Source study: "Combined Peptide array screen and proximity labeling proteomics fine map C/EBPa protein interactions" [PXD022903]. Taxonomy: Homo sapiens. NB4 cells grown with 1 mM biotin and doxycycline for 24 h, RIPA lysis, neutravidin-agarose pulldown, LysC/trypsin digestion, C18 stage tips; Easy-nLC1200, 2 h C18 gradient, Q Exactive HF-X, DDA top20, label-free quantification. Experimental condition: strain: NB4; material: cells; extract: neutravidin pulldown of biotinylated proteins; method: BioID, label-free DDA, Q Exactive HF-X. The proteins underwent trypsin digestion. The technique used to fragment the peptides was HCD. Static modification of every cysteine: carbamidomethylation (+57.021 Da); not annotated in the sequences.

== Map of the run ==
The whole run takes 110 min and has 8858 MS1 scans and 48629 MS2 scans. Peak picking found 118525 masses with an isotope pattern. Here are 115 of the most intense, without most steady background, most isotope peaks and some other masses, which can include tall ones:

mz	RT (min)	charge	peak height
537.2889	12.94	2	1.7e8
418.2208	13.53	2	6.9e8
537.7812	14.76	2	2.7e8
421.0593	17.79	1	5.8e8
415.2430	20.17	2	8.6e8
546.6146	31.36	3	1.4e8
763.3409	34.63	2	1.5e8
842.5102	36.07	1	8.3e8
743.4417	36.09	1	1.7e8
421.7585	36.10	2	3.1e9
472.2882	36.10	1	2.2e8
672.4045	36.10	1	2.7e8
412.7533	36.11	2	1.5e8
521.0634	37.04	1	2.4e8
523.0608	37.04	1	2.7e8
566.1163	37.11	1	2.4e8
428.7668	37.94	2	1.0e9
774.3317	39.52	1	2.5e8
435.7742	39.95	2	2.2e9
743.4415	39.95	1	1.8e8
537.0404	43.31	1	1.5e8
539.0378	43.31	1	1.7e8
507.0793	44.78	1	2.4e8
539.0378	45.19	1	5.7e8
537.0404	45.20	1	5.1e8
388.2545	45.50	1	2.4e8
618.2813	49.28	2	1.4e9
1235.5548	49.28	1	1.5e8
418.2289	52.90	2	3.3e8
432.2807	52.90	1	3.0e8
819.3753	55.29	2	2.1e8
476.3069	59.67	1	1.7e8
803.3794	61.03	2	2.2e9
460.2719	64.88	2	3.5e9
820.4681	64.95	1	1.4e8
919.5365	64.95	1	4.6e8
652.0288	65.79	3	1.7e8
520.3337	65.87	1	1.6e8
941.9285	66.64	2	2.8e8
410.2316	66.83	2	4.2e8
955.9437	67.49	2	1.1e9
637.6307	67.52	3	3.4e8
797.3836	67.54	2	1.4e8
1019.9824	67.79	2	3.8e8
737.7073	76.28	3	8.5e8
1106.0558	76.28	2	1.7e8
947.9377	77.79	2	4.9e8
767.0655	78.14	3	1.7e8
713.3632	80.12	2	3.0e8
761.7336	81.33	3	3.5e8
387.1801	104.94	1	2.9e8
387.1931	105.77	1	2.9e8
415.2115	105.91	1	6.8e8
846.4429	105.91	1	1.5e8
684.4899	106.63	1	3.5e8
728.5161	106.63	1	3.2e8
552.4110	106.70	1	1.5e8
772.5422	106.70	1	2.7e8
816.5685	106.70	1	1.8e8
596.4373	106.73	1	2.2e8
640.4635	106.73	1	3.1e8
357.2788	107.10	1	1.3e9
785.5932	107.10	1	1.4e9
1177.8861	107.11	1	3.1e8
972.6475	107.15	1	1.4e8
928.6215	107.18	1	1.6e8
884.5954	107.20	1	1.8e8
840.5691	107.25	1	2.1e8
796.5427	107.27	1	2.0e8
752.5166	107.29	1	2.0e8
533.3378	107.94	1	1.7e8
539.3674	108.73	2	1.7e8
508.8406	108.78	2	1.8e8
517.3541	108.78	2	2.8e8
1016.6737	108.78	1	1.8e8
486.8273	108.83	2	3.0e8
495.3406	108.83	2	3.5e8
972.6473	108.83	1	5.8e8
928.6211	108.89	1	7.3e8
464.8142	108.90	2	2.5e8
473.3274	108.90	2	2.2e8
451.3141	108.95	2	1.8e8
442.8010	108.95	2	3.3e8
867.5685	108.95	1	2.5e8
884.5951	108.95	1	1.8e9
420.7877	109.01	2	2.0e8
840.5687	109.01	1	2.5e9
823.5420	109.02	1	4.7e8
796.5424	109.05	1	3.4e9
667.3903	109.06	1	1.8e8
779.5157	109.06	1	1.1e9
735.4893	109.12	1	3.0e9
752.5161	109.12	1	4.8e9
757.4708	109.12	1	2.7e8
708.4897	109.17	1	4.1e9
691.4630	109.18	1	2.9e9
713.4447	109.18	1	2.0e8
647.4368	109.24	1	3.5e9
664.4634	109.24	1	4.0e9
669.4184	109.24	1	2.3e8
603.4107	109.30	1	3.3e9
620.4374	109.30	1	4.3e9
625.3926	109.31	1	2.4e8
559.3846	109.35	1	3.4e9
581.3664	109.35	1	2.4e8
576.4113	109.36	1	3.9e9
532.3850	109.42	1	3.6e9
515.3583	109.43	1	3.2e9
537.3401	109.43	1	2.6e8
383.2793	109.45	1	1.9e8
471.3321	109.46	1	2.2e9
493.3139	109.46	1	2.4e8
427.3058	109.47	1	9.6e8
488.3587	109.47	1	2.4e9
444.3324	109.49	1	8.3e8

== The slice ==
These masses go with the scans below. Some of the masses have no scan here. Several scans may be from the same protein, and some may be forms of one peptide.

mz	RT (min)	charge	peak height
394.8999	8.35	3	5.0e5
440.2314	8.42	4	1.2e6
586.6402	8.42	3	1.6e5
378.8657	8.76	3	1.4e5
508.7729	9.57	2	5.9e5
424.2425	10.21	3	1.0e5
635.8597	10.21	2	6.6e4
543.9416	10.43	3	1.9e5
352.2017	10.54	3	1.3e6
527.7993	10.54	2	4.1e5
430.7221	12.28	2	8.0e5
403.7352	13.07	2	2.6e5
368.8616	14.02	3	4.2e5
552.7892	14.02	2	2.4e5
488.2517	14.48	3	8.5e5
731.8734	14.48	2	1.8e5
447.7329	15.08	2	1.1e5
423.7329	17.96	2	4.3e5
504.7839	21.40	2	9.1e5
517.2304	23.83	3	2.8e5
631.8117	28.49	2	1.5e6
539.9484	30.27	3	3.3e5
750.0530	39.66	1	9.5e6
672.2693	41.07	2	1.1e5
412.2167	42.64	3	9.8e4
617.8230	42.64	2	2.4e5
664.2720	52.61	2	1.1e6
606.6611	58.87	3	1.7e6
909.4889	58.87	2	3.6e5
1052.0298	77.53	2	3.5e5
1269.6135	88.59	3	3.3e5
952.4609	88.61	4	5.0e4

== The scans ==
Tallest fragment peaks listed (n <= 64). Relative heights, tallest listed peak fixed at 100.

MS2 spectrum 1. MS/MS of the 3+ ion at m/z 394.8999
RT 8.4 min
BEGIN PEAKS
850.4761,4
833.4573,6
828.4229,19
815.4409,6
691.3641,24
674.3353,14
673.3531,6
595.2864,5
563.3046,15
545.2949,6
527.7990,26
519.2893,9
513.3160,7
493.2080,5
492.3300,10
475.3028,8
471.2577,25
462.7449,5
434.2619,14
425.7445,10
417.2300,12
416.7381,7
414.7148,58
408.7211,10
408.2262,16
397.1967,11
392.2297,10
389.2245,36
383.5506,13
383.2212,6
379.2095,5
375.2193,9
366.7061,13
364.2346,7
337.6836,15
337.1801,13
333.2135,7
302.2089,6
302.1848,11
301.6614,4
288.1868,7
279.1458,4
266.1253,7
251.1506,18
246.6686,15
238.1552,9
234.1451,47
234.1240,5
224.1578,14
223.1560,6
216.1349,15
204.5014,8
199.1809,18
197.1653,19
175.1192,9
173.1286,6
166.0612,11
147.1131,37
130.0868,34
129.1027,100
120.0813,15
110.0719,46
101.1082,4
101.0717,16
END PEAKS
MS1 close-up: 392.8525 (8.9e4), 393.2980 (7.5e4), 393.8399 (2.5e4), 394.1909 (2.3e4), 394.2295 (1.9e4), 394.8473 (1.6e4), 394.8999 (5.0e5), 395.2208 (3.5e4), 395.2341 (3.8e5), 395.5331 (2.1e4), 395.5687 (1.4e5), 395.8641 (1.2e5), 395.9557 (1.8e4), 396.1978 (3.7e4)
Identified fragments: Q immonium 101.0717, a1 101.1082, H immonium 110.0719, y1-H2O 129.1027, y1-NH3 130.0868, y1 147.1131, y2-H2O 216.1349, internal IH-CO 223.1560, y2 234.1451, b4-NH3^2 238.1552, b4^2 246.6686, internal IH 251.1506, internal HQ 266.1253, b5-NH3^2 302.1848, y3 333.2135, y6-H2O^2 337.1801, internal IIH 364.2346, b6-NH3^2 366.7061, b6^2 375.2193, internal IHQ 379.2095, p-NH3^3 389.2245, y7^2 414.7148, b7-H2O^2 416.7381, b7^2 425.7445, y4 434.2619, y8-NH3^2 462.7449, y8^2 471.2577, b4-NH3 475.3028, b4 492.3300, y9-NH3^2 519.2893, y9^2 527.7990, y5-H2O 545.2949, y5 563.3046, y6-H2O 673.3531, y6-NH3 674.3353, y6 691.3641, y7 828.4229, b7-NH3 833.4573, b7 850.4761
Top hit: KIIHQETVSK, 99%
Protein: Protein-L-isoaspartate O-methyltransferase domain-containing protein 2 (PCMTD2, Q9NV79)

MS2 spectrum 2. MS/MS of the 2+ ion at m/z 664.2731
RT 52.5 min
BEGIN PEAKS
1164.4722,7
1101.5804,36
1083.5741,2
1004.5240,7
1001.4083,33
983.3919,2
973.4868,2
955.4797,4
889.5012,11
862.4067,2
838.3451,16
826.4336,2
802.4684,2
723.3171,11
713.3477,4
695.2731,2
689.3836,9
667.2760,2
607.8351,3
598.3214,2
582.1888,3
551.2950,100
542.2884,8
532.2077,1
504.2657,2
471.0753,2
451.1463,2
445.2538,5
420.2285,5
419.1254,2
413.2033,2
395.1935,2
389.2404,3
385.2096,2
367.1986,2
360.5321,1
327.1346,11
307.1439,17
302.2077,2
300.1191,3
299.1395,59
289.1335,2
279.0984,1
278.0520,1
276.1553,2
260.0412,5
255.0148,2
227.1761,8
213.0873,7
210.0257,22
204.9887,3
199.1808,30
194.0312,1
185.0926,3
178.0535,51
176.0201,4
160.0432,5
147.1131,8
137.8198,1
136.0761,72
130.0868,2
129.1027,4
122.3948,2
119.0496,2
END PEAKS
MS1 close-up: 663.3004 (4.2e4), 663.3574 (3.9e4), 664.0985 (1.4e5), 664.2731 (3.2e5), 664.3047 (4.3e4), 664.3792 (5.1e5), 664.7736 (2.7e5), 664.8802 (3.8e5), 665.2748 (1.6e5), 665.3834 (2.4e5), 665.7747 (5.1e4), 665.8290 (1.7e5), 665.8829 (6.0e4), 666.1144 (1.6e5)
Identified fragments: y1-H2O 129.1027, y1-NH3 130.0868, Y immonium 136.0761, y1 147.1131, y2-H2O 289.1335, a2 299.1395, y2 307.1439, b2 327.1346, internal DGDM 419.1254, y3 420.2285, internal YDGD 451.1463, y6 723.3171, y7 838.3451, y8-H2O 983.3919, y8 1001.4083, y9 1164.4722
Top hit: YYYDGDMICK, 99%
Protein: GA-binding protein alpha chain (GABPA, Q06546)

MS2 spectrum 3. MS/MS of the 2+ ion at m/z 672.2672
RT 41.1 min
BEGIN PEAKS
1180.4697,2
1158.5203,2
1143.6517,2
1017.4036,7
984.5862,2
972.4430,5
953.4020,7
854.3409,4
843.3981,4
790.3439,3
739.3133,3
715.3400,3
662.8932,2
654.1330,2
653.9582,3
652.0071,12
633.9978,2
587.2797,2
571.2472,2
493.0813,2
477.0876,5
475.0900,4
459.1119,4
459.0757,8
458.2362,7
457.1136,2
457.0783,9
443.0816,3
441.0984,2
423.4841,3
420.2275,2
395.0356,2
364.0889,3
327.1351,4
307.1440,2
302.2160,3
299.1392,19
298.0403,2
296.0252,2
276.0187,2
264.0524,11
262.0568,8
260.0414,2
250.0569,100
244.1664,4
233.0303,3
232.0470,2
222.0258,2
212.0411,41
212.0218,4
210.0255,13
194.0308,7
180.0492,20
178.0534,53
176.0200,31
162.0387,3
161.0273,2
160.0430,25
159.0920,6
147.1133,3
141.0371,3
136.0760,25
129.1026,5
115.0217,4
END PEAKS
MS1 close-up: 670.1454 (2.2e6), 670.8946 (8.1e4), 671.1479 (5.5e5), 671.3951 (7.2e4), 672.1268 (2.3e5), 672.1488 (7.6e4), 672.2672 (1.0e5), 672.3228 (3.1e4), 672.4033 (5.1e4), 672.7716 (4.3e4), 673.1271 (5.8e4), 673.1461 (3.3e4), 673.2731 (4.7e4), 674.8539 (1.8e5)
Compared with scan 2, the neutral mass is about 15.99 Da heavier. Shared peaks include scan 2's b2, y1, y2 and y3. Shifted by that mass: that scan's y6 to 739.3133, y7 to 854.3409, y8 to 1017.4036, y9 to 1180.4697.
Identified fragments: y1-H2O 129.1026, Y immonium 136.0760, y1 147.1133, a2 299.1392, y2 307.1440, b2 327.1351, y3 420.2275, y6 739.3133, y7-CH4SO 790.3439, y7 854.3409, y8-CH4SO 953.4020, y8 1017.4036, y9 1180.4697
Top hit: YYYDGDM(+15.99)ICK, 90%
Protein: GA-binding protein alpha chain (GABPA, Q06546)

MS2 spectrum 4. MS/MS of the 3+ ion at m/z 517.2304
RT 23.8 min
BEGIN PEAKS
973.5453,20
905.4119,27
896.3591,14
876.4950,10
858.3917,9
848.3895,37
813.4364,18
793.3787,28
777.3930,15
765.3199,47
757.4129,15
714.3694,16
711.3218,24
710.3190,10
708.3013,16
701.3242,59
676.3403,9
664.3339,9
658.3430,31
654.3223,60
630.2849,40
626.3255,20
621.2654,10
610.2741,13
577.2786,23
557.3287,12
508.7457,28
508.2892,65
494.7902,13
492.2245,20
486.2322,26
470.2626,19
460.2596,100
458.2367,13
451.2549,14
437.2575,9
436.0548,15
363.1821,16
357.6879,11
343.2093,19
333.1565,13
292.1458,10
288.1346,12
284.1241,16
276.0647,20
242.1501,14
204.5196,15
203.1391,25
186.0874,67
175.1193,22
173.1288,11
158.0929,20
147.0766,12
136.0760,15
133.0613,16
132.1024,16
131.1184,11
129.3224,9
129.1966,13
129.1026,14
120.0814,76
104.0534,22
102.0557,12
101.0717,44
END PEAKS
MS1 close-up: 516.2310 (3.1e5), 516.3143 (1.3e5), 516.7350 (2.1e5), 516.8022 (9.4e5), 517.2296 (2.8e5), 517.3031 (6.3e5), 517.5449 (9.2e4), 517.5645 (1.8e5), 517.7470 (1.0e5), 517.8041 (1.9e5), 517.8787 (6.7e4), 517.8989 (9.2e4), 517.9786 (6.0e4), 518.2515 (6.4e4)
Identified fragments: a1 102.0557, M immonium 104.0534, y1-NH3 158.0929, y1 175.1193, b5^2 292.1458, y3 363.1821, a4 458.2367, b4 486.2322, y4 492.2245, y5 621.2654, a6 626.3255, b6 654.3223, y6 708.3013, y7 765.3199, y8 896.3591
Top hit: EREAPAMGSEEGMR, 99%
Protein: Mitotic deacetylase-associated SANT domain protein (MIDEAS, Q6PJG2)

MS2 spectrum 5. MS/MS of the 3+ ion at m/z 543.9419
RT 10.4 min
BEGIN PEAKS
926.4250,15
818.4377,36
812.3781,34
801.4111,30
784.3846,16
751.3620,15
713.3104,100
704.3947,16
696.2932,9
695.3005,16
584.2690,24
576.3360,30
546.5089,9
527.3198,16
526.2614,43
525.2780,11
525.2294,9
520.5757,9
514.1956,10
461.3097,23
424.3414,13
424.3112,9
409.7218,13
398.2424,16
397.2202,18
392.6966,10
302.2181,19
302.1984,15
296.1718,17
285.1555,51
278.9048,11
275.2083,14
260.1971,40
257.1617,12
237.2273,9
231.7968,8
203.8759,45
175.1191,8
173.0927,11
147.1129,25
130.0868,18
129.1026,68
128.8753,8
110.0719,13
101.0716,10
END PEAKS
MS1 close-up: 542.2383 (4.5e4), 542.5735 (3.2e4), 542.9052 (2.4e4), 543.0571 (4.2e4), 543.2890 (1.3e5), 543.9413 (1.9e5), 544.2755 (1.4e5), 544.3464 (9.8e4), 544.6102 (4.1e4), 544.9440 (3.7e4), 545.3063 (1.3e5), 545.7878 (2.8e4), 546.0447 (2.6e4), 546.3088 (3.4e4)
Identified fragments: Q immonium 101.0716, y1-H2O 129.1026, y1-NH3 130.0868, y1 147.1129, y2 275.2083, y7^2 409.7218, y4 461.3097, y5 576.3360, b5 584.2690, b6-H2O 695.3005, y6 704.3947, b6 713.3104, y13^2 751.3620, a7 784.3846, y7-NH3 801.4111, b7 812.3781, y7 818.4377, b8 926.4250
Top hit: KPNEDEVNQDSVKK, 99%
Protein: Uncharacterized protein KIAA1143 (KIAA1143, Q96AT1)

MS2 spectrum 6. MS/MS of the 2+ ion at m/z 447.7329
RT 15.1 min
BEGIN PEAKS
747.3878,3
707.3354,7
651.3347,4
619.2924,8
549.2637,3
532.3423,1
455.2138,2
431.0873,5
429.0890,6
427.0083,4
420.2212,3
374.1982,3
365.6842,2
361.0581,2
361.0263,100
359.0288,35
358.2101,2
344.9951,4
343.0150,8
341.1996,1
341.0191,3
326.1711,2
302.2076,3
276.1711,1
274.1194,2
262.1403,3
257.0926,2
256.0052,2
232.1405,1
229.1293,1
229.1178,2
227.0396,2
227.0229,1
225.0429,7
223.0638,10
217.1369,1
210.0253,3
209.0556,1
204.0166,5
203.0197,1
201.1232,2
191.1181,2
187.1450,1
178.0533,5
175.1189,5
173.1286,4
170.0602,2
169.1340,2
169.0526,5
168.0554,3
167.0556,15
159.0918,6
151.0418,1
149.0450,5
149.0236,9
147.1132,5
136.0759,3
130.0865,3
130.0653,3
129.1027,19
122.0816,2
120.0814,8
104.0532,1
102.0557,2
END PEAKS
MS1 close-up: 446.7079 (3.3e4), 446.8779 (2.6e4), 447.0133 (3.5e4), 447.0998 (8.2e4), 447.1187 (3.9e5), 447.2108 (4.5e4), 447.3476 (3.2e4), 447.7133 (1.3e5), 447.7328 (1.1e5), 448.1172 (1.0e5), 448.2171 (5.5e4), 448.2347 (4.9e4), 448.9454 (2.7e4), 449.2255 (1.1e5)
Identified fragments: E immonium 102.0557, F immonium 120.0814, y1-H2O 129.1027, y1-NH3 130.0865, y1 147.1132, y2 262.1403, b2 276.1711, y6-NH3^2 365.6842, y6^2 374.1982, y5 619.2924, y6 747.3878
Top hit: FKDLEDK, 90%
Protein: Ubiquitin carboxyl-terminal hydrolase 14 (USP14, P54578)

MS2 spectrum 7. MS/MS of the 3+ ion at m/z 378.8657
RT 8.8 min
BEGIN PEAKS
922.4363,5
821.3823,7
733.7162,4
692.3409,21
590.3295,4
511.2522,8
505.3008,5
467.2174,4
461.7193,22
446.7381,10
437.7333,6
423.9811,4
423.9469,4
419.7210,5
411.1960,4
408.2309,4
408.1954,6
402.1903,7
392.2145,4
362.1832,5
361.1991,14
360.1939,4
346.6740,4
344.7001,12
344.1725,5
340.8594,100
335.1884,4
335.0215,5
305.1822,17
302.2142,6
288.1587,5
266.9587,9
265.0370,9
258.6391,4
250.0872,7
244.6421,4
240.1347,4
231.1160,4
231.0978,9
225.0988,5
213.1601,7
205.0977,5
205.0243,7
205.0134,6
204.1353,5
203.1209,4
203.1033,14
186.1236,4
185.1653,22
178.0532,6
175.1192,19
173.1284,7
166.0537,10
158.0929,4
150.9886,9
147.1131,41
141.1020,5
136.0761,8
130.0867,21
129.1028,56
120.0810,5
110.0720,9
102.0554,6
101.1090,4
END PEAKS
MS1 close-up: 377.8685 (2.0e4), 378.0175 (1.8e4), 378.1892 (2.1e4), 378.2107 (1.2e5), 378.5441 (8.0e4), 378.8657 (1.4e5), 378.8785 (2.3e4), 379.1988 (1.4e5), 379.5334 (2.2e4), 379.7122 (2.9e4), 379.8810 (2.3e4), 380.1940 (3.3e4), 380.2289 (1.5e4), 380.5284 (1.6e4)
Identified fragments: K immonium 101.1090, E immonium 102.0554, y1-H2O 129.1028, y1-NH3 130.0867, y1 147.1131, a2 185.1653, b2 213.1601, y5^2 346.6740, y6-H2O^2 402.1903, y6^2 411.1960, y7^2 461.7193, y8^2 511.2522, y5 692.3409, y6 821.3823, y7 922.4363
Top hit: LVTECEQKK, 99%
Protein: GA-binding protein alpha chain (GABPA, Q06546)

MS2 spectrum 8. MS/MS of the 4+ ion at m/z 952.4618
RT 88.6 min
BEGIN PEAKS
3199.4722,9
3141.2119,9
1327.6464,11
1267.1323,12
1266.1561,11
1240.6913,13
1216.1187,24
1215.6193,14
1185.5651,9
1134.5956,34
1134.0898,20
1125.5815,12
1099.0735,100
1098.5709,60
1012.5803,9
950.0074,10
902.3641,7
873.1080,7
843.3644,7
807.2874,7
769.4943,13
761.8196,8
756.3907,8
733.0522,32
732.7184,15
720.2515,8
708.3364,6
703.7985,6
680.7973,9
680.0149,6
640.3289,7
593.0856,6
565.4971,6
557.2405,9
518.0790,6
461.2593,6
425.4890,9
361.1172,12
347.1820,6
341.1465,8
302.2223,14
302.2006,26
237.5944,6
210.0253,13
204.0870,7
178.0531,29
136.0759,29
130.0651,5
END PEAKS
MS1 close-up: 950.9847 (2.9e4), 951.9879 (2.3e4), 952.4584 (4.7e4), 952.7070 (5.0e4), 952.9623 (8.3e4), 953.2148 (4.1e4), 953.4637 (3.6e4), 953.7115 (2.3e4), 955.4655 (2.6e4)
Identified fragments: Y immonium 136.0759, internal NEP 341.1465, b3 361.1172, internal PAECV 557.2405, b6 720.2515, y20^3 732.7184, y20^3 13C 733.0522, y21^3 756.3907, y7 769.4943, b7 807.2874, b8-H2O 902.3641, y17^2 950.0074, y9 1012.5803, y20^2 1098.5709, y20^2 13C 1099.0735, y21-NH3^2 1125.5815, y21^2 1134.0898, y21^2 13C 1134.5956, y22^2 1215.6193, y22^2 13C 1216.1187, y11 1240.6913, y23^2 1266.1561
Top hit: AECTEESIVEQTYAPAECVSQAIDINEPIGNLKK, 90%
Protein: GA-binding protein alpha chain (GABPA, Q06546)

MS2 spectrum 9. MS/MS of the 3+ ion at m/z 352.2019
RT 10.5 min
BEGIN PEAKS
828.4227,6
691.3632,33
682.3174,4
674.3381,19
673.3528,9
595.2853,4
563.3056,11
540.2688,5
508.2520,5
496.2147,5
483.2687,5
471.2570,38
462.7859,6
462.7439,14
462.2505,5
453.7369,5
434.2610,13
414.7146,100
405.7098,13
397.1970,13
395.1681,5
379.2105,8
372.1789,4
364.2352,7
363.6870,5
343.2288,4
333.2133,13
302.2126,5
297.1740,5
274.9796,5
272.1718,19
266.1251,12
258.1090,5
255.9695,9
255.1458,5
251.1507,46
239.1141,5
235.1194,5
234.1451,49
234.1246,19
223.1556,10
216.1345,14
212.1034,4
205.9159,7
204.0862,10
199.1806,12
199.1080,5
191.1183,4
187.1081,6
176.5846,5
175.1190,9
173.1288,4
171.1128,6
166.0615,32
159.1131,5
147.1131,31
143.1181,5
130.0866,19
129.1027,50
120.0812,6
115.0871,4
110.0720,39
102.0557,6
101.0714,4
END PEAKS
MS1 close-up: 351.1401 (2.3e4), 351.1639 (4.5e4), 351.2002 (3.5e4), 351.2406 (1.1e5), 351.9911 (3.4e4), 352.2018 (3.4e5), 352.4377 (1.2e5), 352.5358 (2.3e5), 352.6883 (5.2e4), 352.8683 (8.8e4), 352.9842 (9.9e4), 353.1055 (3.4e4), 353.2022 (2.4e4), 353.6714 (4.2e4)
Relative to scan 1, the neutral mass is about 128.09 Da lighter. The peaks in common include scan 1's y2, y3, y4, y5, y6, y7, y7^2 and y8^2. Shifted by that mass: that scan's b4 to 364.2352 (b3 here).
Identified fragments: Q immonium 101.0714, E immonium 102.0557, H immonium 110.0720, y1-H2O 129.1027, y1-NH3 130.0866, y1 147.1131, internal VS-CO 159.1131, internal VS 187.1081, a2 199.1806, y2-H2O 216.1345, internal IH-CO 223.1556, y2 234.1451, internal IH 251.1507, internal QE 258.1090, internal HQ 266.1251, y3 333.2133, b3 364.2352, internal IHQ 379.2105, internal HQE 395.1681, y7-H2O^2 405.7098, y7^2 414.7146, y4 434.2610, y8-H2O^2 462.2505, y8-NH3^2 462.7439, y8^2 471.2570, internal HQET 496.2147, internal IHQE 508.2520, y5 563.3056, y6-H2O 673.3528, y6-NH3 674.3381, y6 691.3632, y7 828.4227
Top hit: IIHQETVSK, 99%
Protein: Protein-L-isoaspartate O-methyltransferase domain-containing protein 2 (PCMTD2, Q9NV79)

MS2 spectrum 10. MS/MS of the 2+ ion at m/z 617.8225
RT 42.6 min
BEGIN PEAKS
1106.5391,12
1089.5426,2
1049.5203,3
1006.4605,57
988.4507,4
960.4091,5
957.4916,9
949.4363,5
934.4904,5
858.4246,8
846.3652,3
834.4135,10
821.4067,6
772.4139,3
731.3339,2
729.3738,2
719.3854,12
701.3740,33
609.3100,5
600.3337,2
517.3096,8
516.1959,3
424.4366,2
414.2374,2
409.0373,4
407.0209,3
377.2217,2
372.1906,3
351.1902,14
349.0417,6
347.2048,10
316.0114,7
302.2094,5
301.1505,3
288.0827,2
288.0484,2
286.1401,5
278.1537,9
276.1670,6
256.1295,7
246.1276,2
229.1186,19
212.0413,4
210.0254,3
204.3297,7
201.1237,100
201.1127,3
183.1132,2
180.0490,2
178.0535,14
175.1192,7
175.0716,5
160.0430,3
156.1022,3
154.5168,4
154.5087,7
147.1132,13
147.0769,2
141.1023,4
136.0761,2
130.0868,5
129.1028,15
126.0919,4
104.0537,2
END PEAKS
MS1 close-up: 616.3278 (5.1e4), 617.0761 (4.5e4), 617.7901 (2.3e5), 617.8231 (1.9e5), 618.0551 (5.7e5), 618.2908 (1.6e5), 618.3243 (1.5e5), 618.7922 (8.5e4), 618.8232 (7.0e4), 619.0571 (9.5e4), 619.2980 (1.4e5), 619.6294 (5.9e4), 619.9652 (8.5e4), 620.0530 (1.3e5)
Identified fragments: M immonium 104.0537, y1-H2O 129.1028, y1-NH3 130.0868, y1 147.1132, y2 278.1537, b3 301.1505, y3 377.2217, b4 414.2374, b6 600.3337, p-NH3^2 609.3100, b7 729.3738, y7 821.4067, b8 858.4246, y8 934.4904, b9 957.4916, y9 1049.5203, y10 1106.5391
Top hit: KGDLSVEEVMK, 99%
Protein: Uncharacterized protein KIAA1143 (KIAA1143, Q96AT1)

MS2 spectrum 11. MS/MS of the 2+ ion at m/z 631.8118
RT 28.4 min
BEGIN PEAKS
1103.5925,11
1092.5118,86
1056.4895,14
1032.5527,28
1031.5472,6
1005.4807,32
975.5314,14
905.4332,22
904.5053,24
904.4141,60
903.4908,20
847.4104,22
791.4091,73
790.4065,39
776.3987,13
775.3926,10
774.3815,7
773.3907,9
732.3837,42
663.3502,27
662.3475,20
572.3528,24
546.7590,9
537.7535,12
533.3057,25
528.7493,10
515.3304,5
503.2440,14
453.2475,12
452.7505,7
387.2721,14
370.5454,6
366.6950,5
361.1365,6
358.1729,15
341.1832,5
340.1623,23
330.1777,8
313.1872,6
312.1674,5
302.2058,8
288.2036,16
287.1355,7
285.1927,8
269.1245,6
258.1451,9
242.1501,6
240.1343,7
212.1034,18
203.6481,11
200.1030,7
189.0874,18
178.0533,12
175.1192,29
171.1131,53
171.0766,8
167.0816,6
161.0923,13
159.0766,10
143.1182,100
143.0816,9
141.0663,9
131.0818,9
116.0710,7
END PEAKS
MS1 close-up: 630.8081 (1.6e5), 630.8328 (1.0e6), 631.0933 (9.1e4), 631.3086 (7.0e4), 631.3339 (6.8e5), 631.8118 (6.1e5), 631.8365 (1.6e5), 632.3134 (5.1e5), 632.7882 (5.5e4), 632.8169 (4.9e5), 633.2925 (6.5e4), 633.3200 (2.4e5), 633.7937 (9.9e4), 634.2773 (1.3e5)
Identified fragments: a2 143.1182, internal ST-CO 161.0923, internal ST-H2O 171.0766, b2 171.1131, y1 175.1192, internal ST 189.0874, b3-H2O 240.1343, b3 258.1451, y2 288.2036, b4-H2O 341.1832, internal STGD 361.1365, y6^2 366.6950, y3 387.2721, y9^2 503.2440, y4 515.3304, y10-H2O^2 537.7535, y10^2 546.7590, y5 572.3528, y6 732.3837, y7 847.4104, y9 1005.4807, y10 1092.5118
Top hit: AVSTGDCGQVLR, 99%
Protein: Mitotic deacetylase-associated SANT domain protein (MIDEAS, Q6PJG2)
Apparently also in the isolation window: GTAGAIQEGSITR, 2+, precursor 630.83. Ions: b2 159.0766, b4 287.1355, b5 358.1729, y5 533.3057, y6 662.3475, y7 790.4065, y8 903.4908, y10 1031.5472

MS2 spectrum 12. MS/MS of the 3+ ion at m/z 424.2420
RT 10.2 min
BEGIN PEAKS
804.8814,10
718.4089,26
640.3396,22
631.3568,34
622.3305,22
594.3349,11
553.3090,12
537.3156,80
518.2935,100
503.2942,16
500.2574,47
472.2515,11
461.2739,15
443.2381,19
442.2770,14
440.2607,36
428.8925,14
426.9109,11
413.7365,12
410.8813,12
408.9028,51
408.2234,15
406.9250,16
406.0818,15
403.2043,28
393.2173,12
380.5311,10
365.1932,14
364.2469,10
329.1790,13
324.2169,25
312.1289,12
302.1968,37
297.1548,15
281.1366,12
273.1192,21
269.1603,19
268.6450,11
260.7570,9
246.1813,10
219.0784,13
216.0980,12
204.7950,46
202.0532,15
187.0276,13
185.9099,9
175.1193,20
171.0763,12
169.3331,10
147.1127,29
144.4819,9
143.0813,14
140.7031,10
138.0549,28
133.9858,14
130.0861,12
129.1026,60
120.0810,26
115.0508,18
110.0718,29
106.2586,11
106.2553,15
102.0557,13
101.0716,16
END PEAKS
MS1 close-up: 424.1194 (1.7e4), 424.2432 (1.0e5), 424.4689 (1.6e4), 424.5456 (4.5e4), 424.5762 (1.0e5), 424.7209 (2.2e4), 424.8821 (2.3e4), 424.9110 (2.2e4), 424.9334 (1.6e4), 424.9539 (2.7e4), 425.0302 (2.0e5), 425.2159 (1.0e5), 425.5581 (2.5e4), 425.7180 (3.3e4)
Identified fragments: Q immonium 101.0716, y1-H2O 129.1026, y1-NH3 130.0861, y1 147.1127, y2 246.1813, b5-NH3^2 268.6450, internal GSQ 273.1192, internal PAQ 297.1548, internal QSL 329.1790, b4-NH3 408.2234, y4 461.2739, y5 518.2935, b5 553.3090, b6-H2O 622.3305, b6 640.3396, y7 718.4089
Top hit: KPAQQSLGSQVK, 99%
Protein: Homeobox protein CDX-2 (CDX2, Q99626)

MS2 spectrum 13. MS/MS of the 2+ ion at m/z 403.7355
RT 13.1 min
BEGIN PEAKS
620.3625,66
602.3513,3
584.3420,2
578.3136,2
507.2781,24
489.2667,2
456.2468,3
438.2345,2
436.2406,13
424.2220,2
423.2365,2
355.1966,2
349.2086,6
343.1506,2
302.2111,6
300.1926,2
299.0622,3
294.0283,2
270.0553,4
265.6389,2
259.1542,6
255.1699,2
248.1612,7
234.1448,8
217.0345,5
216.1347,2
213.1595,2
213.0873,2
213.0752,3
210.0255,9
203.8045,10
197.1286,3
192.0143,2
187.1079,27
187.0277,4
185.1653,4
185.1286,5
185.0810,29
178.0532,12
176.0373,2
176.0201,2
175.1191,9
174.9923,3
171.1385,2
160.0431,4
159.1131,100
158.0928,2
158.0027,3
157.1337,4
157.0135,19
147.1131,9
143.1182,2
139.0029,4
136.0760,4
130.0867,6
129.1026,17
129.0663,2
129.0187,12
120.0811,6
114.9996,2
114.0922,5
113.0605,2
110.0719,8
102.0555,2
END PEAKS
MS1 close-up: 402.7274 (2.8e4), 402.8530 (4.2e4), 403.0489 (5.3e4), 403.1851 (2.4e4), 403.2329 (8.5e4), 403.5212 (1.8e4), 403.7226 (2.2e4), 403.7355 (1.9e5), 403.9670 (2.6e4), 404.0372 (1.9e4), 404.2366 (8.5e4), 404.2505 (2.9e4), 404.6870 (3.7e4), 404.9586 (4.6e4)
Identified fragments: y1-H2O 129.1026, y1-NH3 130.0867, y1 147.1131, internal LA-CO 157.1337, a2 159.1131, internal LA 185.1286, internal VL-CO 185.1653, b2 187.1079, internal VL 213.1595, y2 248.1612, b3 300.1926, y3 349.2086, y4 436.2406, y5-H2O 489.2667, y5 507.2781, y6-H2O 602.3513, y6 620.3625
Top hit: SVLASTTK, 99%
Protein: Mitotic deacetylase-associated SANT domain protein (MIDEAS, Q6PJG2)

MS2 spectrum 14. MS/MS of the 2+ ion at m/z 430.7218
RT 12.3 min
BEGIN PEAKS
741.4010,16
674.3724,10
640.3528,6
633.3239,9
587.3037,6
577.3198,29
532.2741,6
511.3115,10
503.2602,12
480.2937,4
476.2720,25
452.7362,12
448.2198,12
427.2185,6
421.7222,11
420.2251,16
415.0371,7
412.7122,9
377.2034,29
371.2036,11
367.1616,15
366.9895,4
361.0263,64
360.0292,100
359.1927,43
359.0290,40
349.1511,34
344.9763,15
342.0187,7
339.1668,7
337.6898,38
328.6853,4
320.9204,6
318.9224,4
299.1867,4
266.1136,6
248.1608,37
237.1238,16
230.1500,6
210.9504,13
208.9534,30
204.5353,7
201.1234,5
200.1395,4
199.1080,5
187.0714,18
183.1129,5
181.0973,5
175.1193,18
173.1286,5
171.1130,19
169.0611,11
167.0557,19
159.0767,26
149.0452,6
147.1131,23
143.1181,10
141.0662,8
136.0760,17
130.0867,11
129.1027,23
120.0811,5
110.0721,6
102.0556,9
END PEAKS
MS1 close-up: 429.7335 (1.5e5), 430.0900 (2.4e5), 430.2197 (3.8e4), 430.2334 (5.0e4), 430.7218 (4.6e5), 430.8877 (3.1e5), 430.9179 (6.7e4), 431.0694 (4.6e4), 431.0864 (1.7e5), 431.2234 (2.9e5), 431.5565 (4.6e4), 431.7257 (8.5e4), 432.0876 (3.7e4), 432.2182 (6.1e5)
Identified fragments: a1 102.0556, y1-H2O 129.1027, y1-NH3 130.0867, y1 147.1131, a2 159.0767, b2-H2O 169.0611, b2 187.0714, y2-H2O 230.1500, y2 248.1608, b3-H2O 266.1136, y6-H2O^2 328.6853, y6^2 337.6898, y3-H2O 359.1927, b4-H2O 367.1616, y3 377.2034, internal PTVE 427.2185, y4 476.2720, y5 577.3198, y6 674.3724
Top hit: EGPTVETK, 99%
Protein: Uncharacterized protein KIAA1143 (KIAA1143, Q96AT1)

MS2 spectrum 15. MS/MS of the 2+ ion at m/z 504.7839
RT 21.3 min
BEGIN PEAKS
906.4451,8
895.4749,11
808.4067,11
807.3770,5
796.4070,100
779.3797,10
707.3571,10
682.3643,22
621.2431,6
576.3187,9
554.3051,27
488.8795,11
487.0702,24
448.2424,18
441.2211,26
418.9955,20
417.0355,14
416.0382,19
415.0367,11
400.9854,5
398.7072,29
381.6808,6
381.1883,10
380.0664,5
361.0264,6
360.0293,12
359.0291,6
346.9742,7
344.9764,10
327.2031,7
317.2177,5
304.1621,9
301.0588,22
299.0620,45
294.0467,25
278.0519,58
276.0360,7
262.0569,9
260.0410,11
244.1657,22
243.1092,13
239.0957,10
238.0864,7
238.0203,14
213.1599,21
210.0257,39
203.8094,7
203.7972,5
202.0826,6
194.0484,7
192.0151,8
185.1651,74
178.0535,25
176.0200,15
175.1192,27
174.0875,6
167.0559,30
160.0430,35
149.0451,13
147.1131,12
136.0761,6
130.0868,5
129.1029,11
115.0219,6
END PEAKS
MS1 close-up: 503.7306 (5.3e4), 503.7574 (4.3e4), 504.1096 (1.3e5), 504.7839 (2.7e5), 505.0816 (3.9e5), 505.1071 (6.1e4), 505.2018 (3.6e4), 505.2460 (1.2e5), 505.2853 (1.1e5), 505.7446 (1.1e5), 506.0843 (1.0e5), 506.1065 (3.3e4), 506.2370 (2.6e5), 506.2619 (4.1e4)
Identified fragments: y1 175.1192, a2 185.1651, b2 213.1599, y2 304.1621, b3 327.2031, y6^2 398.7072, y3 441.2211, y7^2 448.2424, y4 554.3051, y5 682.3643, y6-NH3 779.3797, y6 796.4070, y7 895.4749
Top hit: LVNQLHER, 99%
Protein: Methylcrotonoyl-CoA carboxylase beta chain, mitochondrial (MCCC2, Q9HCC0)

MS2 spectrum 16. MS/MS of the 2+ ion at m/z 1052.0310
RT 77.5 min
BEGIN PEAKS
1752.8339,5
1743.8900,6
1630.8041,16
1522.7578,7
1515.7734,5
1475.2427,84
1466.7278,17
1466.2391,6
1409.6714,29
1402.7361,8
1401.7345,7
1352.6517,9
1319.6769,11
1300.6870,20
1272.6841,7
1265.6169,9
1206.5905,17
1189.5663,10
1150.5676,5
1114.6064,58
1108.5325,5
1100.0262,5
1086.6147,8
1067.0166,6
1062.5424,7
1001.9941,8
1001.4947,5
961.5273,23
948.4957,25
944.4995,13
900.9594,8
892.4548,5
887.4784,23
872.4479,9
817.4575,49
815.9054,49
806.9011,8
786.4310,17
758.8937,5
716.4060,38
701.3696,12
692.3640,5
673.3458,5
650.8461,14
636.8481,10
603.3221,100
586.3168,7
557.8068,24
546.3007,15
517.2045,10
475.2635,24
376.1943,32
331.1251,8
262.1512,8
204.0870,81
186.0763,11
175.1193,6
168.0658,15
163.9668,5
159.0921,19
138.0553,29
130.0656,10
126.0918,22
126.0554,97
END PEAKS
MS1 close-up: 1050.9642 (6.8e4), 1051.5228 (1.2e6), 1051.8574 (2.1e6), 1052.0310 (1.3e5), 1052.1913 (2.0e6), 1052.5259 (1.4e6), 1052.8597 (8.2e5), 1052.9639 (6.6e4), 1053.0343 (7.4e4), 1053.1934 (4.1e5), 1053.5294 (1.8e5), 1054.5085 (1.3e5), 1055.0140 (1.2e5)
Identified fragments: y1 175.1193, y2 262.1512, b10^2 557.8068, b12^2 650.8461, b8 944.4995, a10 1086.6147, b10 1114.6064, a12 1272.6841, b12 1300.6870, y13 1409.6714, y14 1522.7578
Top hit: RISHSLYSGIEGLDESPSR, 75%; VSGEQSLTWGLGGPSQSQKR selected as M+1, 10%
Another sequence also explains some of the peaks.
Protein: Partitioning defective 3 homolog (PARD3, Q8TEW0), if the peptide is right

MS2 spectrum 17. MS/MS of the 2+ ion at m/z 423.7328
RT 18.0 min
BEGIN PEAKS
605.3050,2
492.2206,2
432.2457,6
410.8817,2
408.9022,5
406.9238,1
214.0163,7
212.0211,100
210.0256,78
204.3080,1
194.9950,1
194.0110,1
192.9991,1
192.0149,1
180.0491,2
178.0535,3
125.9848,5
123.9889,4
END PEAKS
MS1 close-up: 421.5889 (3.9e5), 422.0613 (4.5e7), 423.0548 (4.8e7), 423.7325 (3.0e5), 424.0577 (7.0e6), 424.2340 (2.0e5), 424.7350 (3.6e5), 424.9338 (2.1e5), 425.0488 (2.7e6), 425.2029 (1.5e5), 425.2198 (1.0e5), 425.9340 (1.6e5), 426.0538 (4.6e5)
Identified fragments: y4 432.2457
Top hit: ETALPSTK, 60%
Protein: Pre-mRNA 3'-end-processing factor FIP1 (FIP1L1, Q6UN15), if the peptide is right

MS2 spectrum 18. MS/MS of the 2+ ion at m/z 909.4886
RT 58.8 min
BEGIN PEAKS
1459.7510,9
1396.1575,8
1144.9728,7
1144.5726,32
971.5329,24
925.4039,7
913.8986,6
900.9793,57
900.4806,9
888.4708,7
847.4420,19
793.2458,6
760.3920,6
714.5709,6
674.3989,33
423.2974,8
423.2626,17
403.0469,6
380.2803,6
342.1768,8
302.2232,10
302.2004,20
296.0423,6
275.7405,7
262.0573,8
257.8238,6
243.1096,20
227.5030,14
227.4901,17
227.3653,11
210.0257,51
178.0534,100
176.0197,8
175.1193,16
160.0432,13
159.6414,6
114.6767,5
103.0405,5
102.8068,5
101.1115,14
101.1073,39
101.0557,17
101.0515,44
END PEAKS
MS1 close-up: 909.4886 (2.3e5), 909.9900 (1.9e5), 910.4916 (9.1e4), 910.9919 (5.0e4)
Identified fragments: y1 175.1193, b2 243.1096, b3 342.1768, y6 674.3989, b7 847.4420, p-H2O^2 900.4806, p-NH3^2 900.9793, y9 971.5329, b10 1144.5726, b13 1459.7510
Top hit: NQVSYVRPAEPAFLAR, 90%
Protein: Uncharacterized protein KIAA1143 (KIAA1143, Q96AT1)

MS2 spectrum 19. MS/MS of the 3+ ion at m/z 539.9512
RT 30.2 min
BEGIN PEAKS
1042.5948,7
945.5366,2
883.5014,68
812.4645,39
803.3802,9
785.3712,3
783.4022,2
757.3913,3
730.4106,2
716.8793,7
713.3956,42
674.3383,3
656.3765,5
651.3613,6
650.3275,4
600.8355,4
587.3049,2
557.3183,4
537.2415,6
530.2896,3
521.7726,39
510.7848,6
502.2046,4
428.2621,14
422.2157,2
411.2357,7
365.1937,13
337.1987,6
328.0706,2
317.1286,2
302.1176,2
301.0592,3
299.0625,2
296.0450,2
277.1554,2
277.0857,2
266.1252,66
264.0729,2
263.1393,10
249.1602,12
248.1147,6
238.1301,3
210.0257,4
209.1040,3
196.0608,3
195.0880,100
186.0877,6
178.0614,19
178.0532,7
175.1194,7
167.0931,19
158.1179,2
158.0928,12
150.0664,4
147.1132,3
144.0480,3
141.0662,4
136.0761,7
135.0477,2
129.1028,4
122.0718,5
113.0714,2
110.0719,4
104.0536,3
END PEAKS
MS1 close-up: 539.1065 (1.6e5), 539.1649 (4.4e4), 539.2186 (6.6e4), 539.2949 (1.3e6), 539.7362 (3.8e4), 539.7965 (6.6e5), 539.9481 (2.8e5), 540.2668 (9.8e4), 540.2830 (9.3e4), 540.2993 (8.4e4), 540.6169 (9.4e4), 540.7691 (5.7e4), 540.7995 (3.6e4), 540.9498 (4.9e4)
Identified fragments: M immonium 104.0536, y1-H2O 129.1028, y1 147.1132, a2 158.0928, b2 186.0877, b3 317.1286, y10^2 557.3183, y11^2 600.8355, y12^2 651.3613, y13^2 716.8793, y6 730.4106, y8 945.5366, y9 1042.5948
Top hit: NAMTSAPSKDQVQLK, 90%
Protein: Protein strawberry notch homolog 1 (SBNO1, A3KN83)

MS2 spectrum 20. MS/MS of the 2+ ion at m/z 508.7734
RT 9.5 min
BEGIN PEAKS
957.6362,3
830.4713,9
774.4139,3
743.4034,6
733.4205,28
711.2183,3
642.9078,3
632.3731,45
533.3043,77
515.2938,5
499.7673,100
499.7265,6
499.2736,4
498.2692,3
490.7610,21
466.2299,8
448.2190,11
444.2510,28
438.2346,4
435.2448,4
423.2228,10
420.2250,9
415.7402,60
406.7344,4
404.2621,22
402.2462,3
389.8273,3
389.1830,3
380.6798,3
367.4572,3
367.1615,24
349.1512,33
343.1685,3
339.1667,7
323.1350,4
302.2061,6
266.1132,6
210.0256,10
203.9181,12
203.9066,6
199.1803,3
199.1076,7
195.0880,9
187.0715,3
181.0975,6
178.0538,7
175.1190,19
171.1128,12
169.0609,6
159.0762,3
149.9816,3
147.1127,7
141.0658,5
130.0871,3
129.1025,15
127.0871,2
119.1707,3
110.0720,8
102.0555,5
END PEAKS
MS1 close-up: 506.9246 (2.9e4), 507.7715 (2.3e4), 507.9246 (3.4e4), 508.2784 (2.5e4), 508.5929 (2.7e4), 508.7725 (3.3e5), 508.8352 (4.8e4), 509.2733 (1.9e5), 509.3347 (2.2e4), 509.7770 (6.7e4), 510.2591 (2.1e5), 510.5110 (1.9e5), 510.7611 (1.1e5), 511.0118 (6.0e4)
Against scan 14, the neutral mass is about 156.10 Da heavier. Recurring here: that scan's b2. Moved by the same mass: scan 14's y2 to 404.2621 (y3 here), y3 to 533.3043 (y4 here), y4 to 632.3731 (y5 here), y5 to 733.4205 (y6 here), y6 to 830.4713 (y7 here).
Identified fragments: a1 102.0555, a2 159.0762, b2-H2O 169.0609, internal PT-CO 171.1128, y1 175.1190, internal PT-H2O 181.0975, b2 187.0715, internal PT 199.1076, b3-H2O 266.1132, b4-H2O 367.1615, y3 404.2621, y7-H2O^2 406.7344, y7^2 415.7402, y8-H2O^2 435.2448, y8^2 444.2510, b5-H2O 466.2299, p-H2O^2 499.7673, y4-H2O 515.2938, y4 533.3043, y5 632.3731, y6 733.4205, y7 830.4713
Top hit: EGPTVETKR, 99%
Protein: Uncharacterized protein KIAA1143 (KIAA1143, Q96AT1)

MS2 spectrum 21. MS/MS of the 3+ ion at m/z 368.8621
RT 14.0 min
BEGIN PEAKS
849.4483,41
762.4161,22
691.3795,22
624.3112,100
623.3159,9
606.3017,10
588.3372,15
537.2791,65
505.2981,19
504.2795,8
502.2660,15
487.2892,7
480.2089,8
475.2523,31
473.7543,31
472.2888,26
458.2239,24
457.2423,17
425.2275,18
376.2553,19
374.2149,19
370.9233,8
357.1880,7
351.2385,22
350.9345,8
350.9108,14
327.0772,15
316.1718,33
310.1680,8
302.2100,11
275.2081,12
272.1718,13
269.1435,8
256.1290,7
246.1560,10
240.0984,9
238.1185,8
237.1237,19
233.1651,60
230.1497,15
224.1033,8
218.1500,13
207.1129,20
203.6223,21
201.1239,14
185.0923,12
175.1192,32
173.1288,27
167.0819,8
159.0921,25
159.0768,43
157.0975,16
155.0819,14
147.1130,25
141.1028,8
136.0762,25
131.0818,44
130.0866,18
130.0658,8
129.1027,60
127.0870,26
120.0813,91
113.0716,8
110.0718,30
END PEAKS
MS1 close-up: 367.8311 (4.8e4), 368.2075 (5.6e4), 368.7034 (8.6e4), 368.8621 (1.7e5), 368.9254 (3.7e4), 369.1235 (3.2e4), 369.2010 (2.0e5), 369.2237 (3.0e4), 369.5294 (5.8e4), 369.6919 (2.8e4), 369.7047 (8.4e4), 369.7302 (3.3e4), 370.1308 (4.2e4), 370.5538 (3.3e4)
Identified fragments: y1-H2O 129.1027, y1-NH3 130.0866, a2 131.0818, y1 147.1130, b2 159.0768, W immonium 159.0921, b3-H2O 238.1185, b3 256.1290, y2 275.2081, y8^3 316.1718, y3 376.2553, y7^2 425.2275, y8^2 473.7543, y4-H2O 487.2892, y9^2 502.2660, y4 505.2981, y5 691.3795, y6 762.4161, y7 849.4483
Top hit: TGPSAWETKK, 99%
Protein: Protein-L-isoaspartate O-methyltransferase domain-containing protein 2 (PCMTD2, Q9NV79)

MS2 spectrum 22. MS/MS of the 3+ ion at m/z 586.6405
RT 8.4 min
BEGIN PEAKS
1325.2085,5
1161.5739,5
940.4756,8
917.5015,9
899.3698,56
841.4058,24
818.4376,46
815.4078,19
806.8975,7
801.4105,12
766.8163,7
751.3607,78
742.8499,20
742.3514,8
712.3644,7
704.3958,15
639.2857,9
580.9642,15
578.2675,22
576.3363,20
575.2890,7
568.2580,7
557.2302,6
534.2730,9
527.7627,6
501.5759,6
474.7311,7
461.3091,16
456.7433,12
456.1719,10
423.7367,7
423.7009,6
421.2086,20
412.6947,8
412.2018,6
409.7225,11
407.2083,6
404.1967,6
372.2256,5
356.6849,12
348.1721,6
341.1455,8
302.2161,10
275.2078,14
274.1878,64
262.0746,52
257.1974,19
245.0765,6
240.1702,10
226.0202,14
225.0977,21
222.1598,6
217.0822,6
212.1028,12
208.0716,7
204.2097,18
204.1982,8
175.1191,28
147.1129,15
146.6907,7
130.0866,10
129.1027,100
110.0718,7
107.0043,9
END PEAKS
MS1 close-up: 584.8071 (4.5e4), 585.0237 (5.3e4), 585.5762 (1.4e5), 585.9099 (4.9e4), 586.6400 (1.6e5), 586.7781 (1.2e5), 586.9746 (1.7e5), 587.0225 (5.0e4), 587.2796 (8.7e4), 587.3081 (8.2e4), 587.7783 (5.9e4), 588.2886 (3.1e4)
Against scan 5, this peptide measures about 128.10 Da heavier. Recurring here: scan 5's y1, y2, y4, y5, y6, y7, y7^2 and y13^2. Shifted by that mass: scan 5's b5 to 712.3644 (b6 here), b6 to 841.4058 (b7 here), b7 to 940.4756 (b8 here).
Identified fragments: b2^2 129.1027, y1-NH3 130.0866, y1 147.1129, internal PN 212.1028, internal ED-CO 217.0822, b2-NH3 240.1702, internal ED 245.0765, b2 257.1974, y2 275.2078, internal PNE 341.1455, b6-NH3^2 348.1721, b6^2 356.6849, y7^2 409.7225, b7-H2O^2 412.2018, b7-NH3^2 412.6947, b7^2 421.2086, internal PNED 456.1719, y4 461.3091, b9^2 527.7627, y5 576.3363, p-NH3^3 580.9642, y6 704.3958, b6 712.3644, b13^2 742.3514, y13-NH3^2 742.8499, y13^2 751.3607, y7-NH3 801.4105, y14-NH3^2 806.8975, y14^2 815.4078, y7 818.4376, b7 841.4058, y8 917.5015, b8 940.4756, y10 1161.5739
Top hit: KKPNEDEVNQDSVKK, 99%
Protein: Uncharacterized protein KIAA1143 (KIAA1143, Q96AT1)

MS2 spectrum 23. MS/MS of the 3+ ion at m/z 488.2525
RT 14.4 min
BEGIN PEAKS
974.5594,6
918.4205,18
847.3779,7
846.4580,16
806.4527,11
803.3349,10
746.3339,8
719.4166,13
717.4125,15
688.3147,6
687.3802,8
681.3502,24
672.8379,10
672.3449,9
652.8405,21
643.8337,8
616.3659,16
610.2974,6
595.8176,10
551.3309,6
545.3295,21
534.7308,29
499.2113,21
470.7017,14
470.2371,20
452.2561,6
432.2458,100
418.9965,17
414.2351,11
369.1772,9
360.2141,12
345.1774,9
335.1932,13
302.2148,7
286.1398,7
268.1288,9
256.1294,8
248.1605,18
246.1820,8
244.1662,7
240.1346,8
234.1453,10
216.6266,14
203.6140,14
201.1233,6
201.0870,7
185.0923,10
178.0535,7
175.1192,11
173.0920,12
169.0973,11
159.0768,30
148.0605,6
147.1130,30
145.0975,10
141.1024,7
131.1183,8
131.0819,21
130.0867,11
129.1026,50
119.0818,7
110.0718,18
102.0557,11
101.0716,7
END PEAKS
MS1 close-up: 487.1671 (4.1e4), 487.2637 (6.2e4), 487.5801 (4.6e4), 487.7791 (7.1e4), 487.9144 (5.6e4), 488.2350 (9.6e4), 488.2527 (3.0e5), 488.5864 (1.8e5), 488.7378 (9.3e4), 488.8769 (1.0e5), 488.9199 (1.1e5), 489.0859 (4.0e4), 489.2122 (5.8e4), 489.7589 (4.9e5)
Identified fragments: E immonium 102.0557, y1-H2O 129.1026, y1-NH3 130.0867, a2 131.0819, internal TA-CO 145.0975, y1 147.1130, b2 159.0768, internal TA 173.0920, internal PS 185.0923, y4^2 216.6266, y2 248.1605, internal PST-H2O 268.1288, internal PST 286.1398, y3 335.1932, internal SEK 345.1774, y4-H2O 414.2351, y4 432.2458, y5 545.3295, y11^2 595.8176, y6 616.3659, y12-H2O^2 643.8337, y12^2 652.8405, y13-H2O^2 672.3449, y13-NH3^2 672.8379, y13^2 681.3502, y7 717.4125, b7 746.3339, y8 846.4580, b8 847.3779, b9 918.4205, y9 974.5594
Top hit: TGNSEKETALPSTK, 99%
Protein: Pre-mRNA 3'-end-processing factor FIP1 (FIP1L1, Q6UN15)
Apparently also in the isolation window: APSPAGPLHK, 2+, precursor 487.77. Ions: b2 169.0973, b3 256.1294, y5 551.3309, y7 719.4166, y8 806.4527

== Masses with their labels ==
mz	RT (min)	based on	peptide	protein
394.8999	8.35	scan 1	KIIHQETVSK	PCMTD2
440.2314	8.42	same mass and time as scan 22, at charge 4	KKPNEDEVNQDSVKK	KIAA1143
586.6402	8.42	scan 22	KKPNEDEVNQDSVKK	KIAA1143
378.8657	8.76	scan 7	LVTECEQKK	GABPA
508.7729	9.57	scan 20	EGPTVETKR	KIAA1143
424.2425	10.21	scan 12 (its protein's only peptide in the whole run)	KPAQQSLGSQVK	CDX2 (rests on one peptide)
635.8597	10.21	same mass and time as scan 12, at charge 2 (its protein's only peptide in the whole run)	KPAQQSLGSQVK	CDX2 (rests on one peptide)
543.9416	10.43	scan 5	KPNEDEVNQDSVKK	KIAA1143
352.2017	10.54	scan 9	IIHQETVSK	PCMTD2
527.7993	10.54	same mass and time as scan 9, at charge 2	IIHQETVSK	PCMTD2
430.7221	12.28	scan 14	EGPTVETK	KIAA1143
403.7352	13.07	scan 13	SVLASTTK	MIDEAS
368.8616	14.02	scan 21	TGPSAWETKK	PCMTD2
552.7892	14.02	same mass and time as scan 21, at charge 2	TGPSAWETKK	PCMTD2
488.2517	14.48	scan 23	TGNSEKETALPSTK	FIP1L1
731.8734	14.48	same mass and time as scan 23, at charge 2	TGNSEKETALPSTK	FIP1L1
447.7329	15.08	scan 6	FKDLEDK	USP14
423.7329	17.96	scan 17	ETALPSTK (uncertain)	FIP1L1, if the peptide is right
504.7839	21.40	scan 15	LVNQLHER	MCCC2
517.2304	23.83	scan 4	EREAPAMGSEEGMR	MIDEAS
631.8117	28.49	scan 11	AVSTGDCGQVLR	MIDEAS
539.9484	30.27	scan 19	NAMTSAPSKDQVQLK	SBNO1
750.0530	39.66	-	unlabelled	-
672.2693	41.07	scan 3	YYYDGDM(+15.99)ICK	GABPA
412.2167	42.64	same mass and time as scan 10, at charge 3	KGDLSVEEVMK	KIAA1143
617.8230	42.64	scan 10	KGDLSVEEVMK	KIAA1143
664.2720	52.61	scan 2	YYYDGDMICK	GABPA
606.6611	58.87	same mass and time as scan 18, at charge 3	NQVSYVRPAEPAFLAR	KIAA1143
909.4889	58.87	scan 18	NQVSYVRPAEPAFLAR	KIAA1143
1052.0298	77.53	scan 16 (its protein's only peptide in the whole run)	RISHSLYSGIEGLDESPSR (uncertain)	PARD3, if the peptide is right (rests on one peptide)
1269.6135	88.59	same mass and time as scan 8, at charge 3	AECTEESIVEQTYAPAECVSQAIDINEPIGNLKK	GABPA
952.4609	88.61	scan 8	AECTEESIVEQTYAPAECVSQAIDINEPIGNLKK	GABPA

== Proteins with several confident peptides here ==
- Scans 1, 9 and 21: 3 peptides of Protein-L-isoaspartate O-methyltransferase domain-containing protein 2 (PCMTD2, Q9NV79). These scans cover residues 201-210 and 257-266 of its 361 residues.
- Scans 2, 3, 7 and 8: 3 peptides of GA-binding protein alpha chain (GABPA, Q06546). These scans cover residues 20-53, 380-389 and 417-425 of its 454 residues.
- Scans 4, 11 and 13: 3 peptides of Mitotic deacetylase-associated SANT domain protein (MIDEAS, Q6PJG2). These scans cover residues 422-447 and 494-501 of its 1045 residues.
- Scans 5, 10, 14, 18, 20 and 22: 6 peptides of Uncharacterized protein KIAA1143 (KIAA1143, Q96AT1). These scans cover residues 5-20, 29-37, 64-74 and 119-133 of its 154 residues.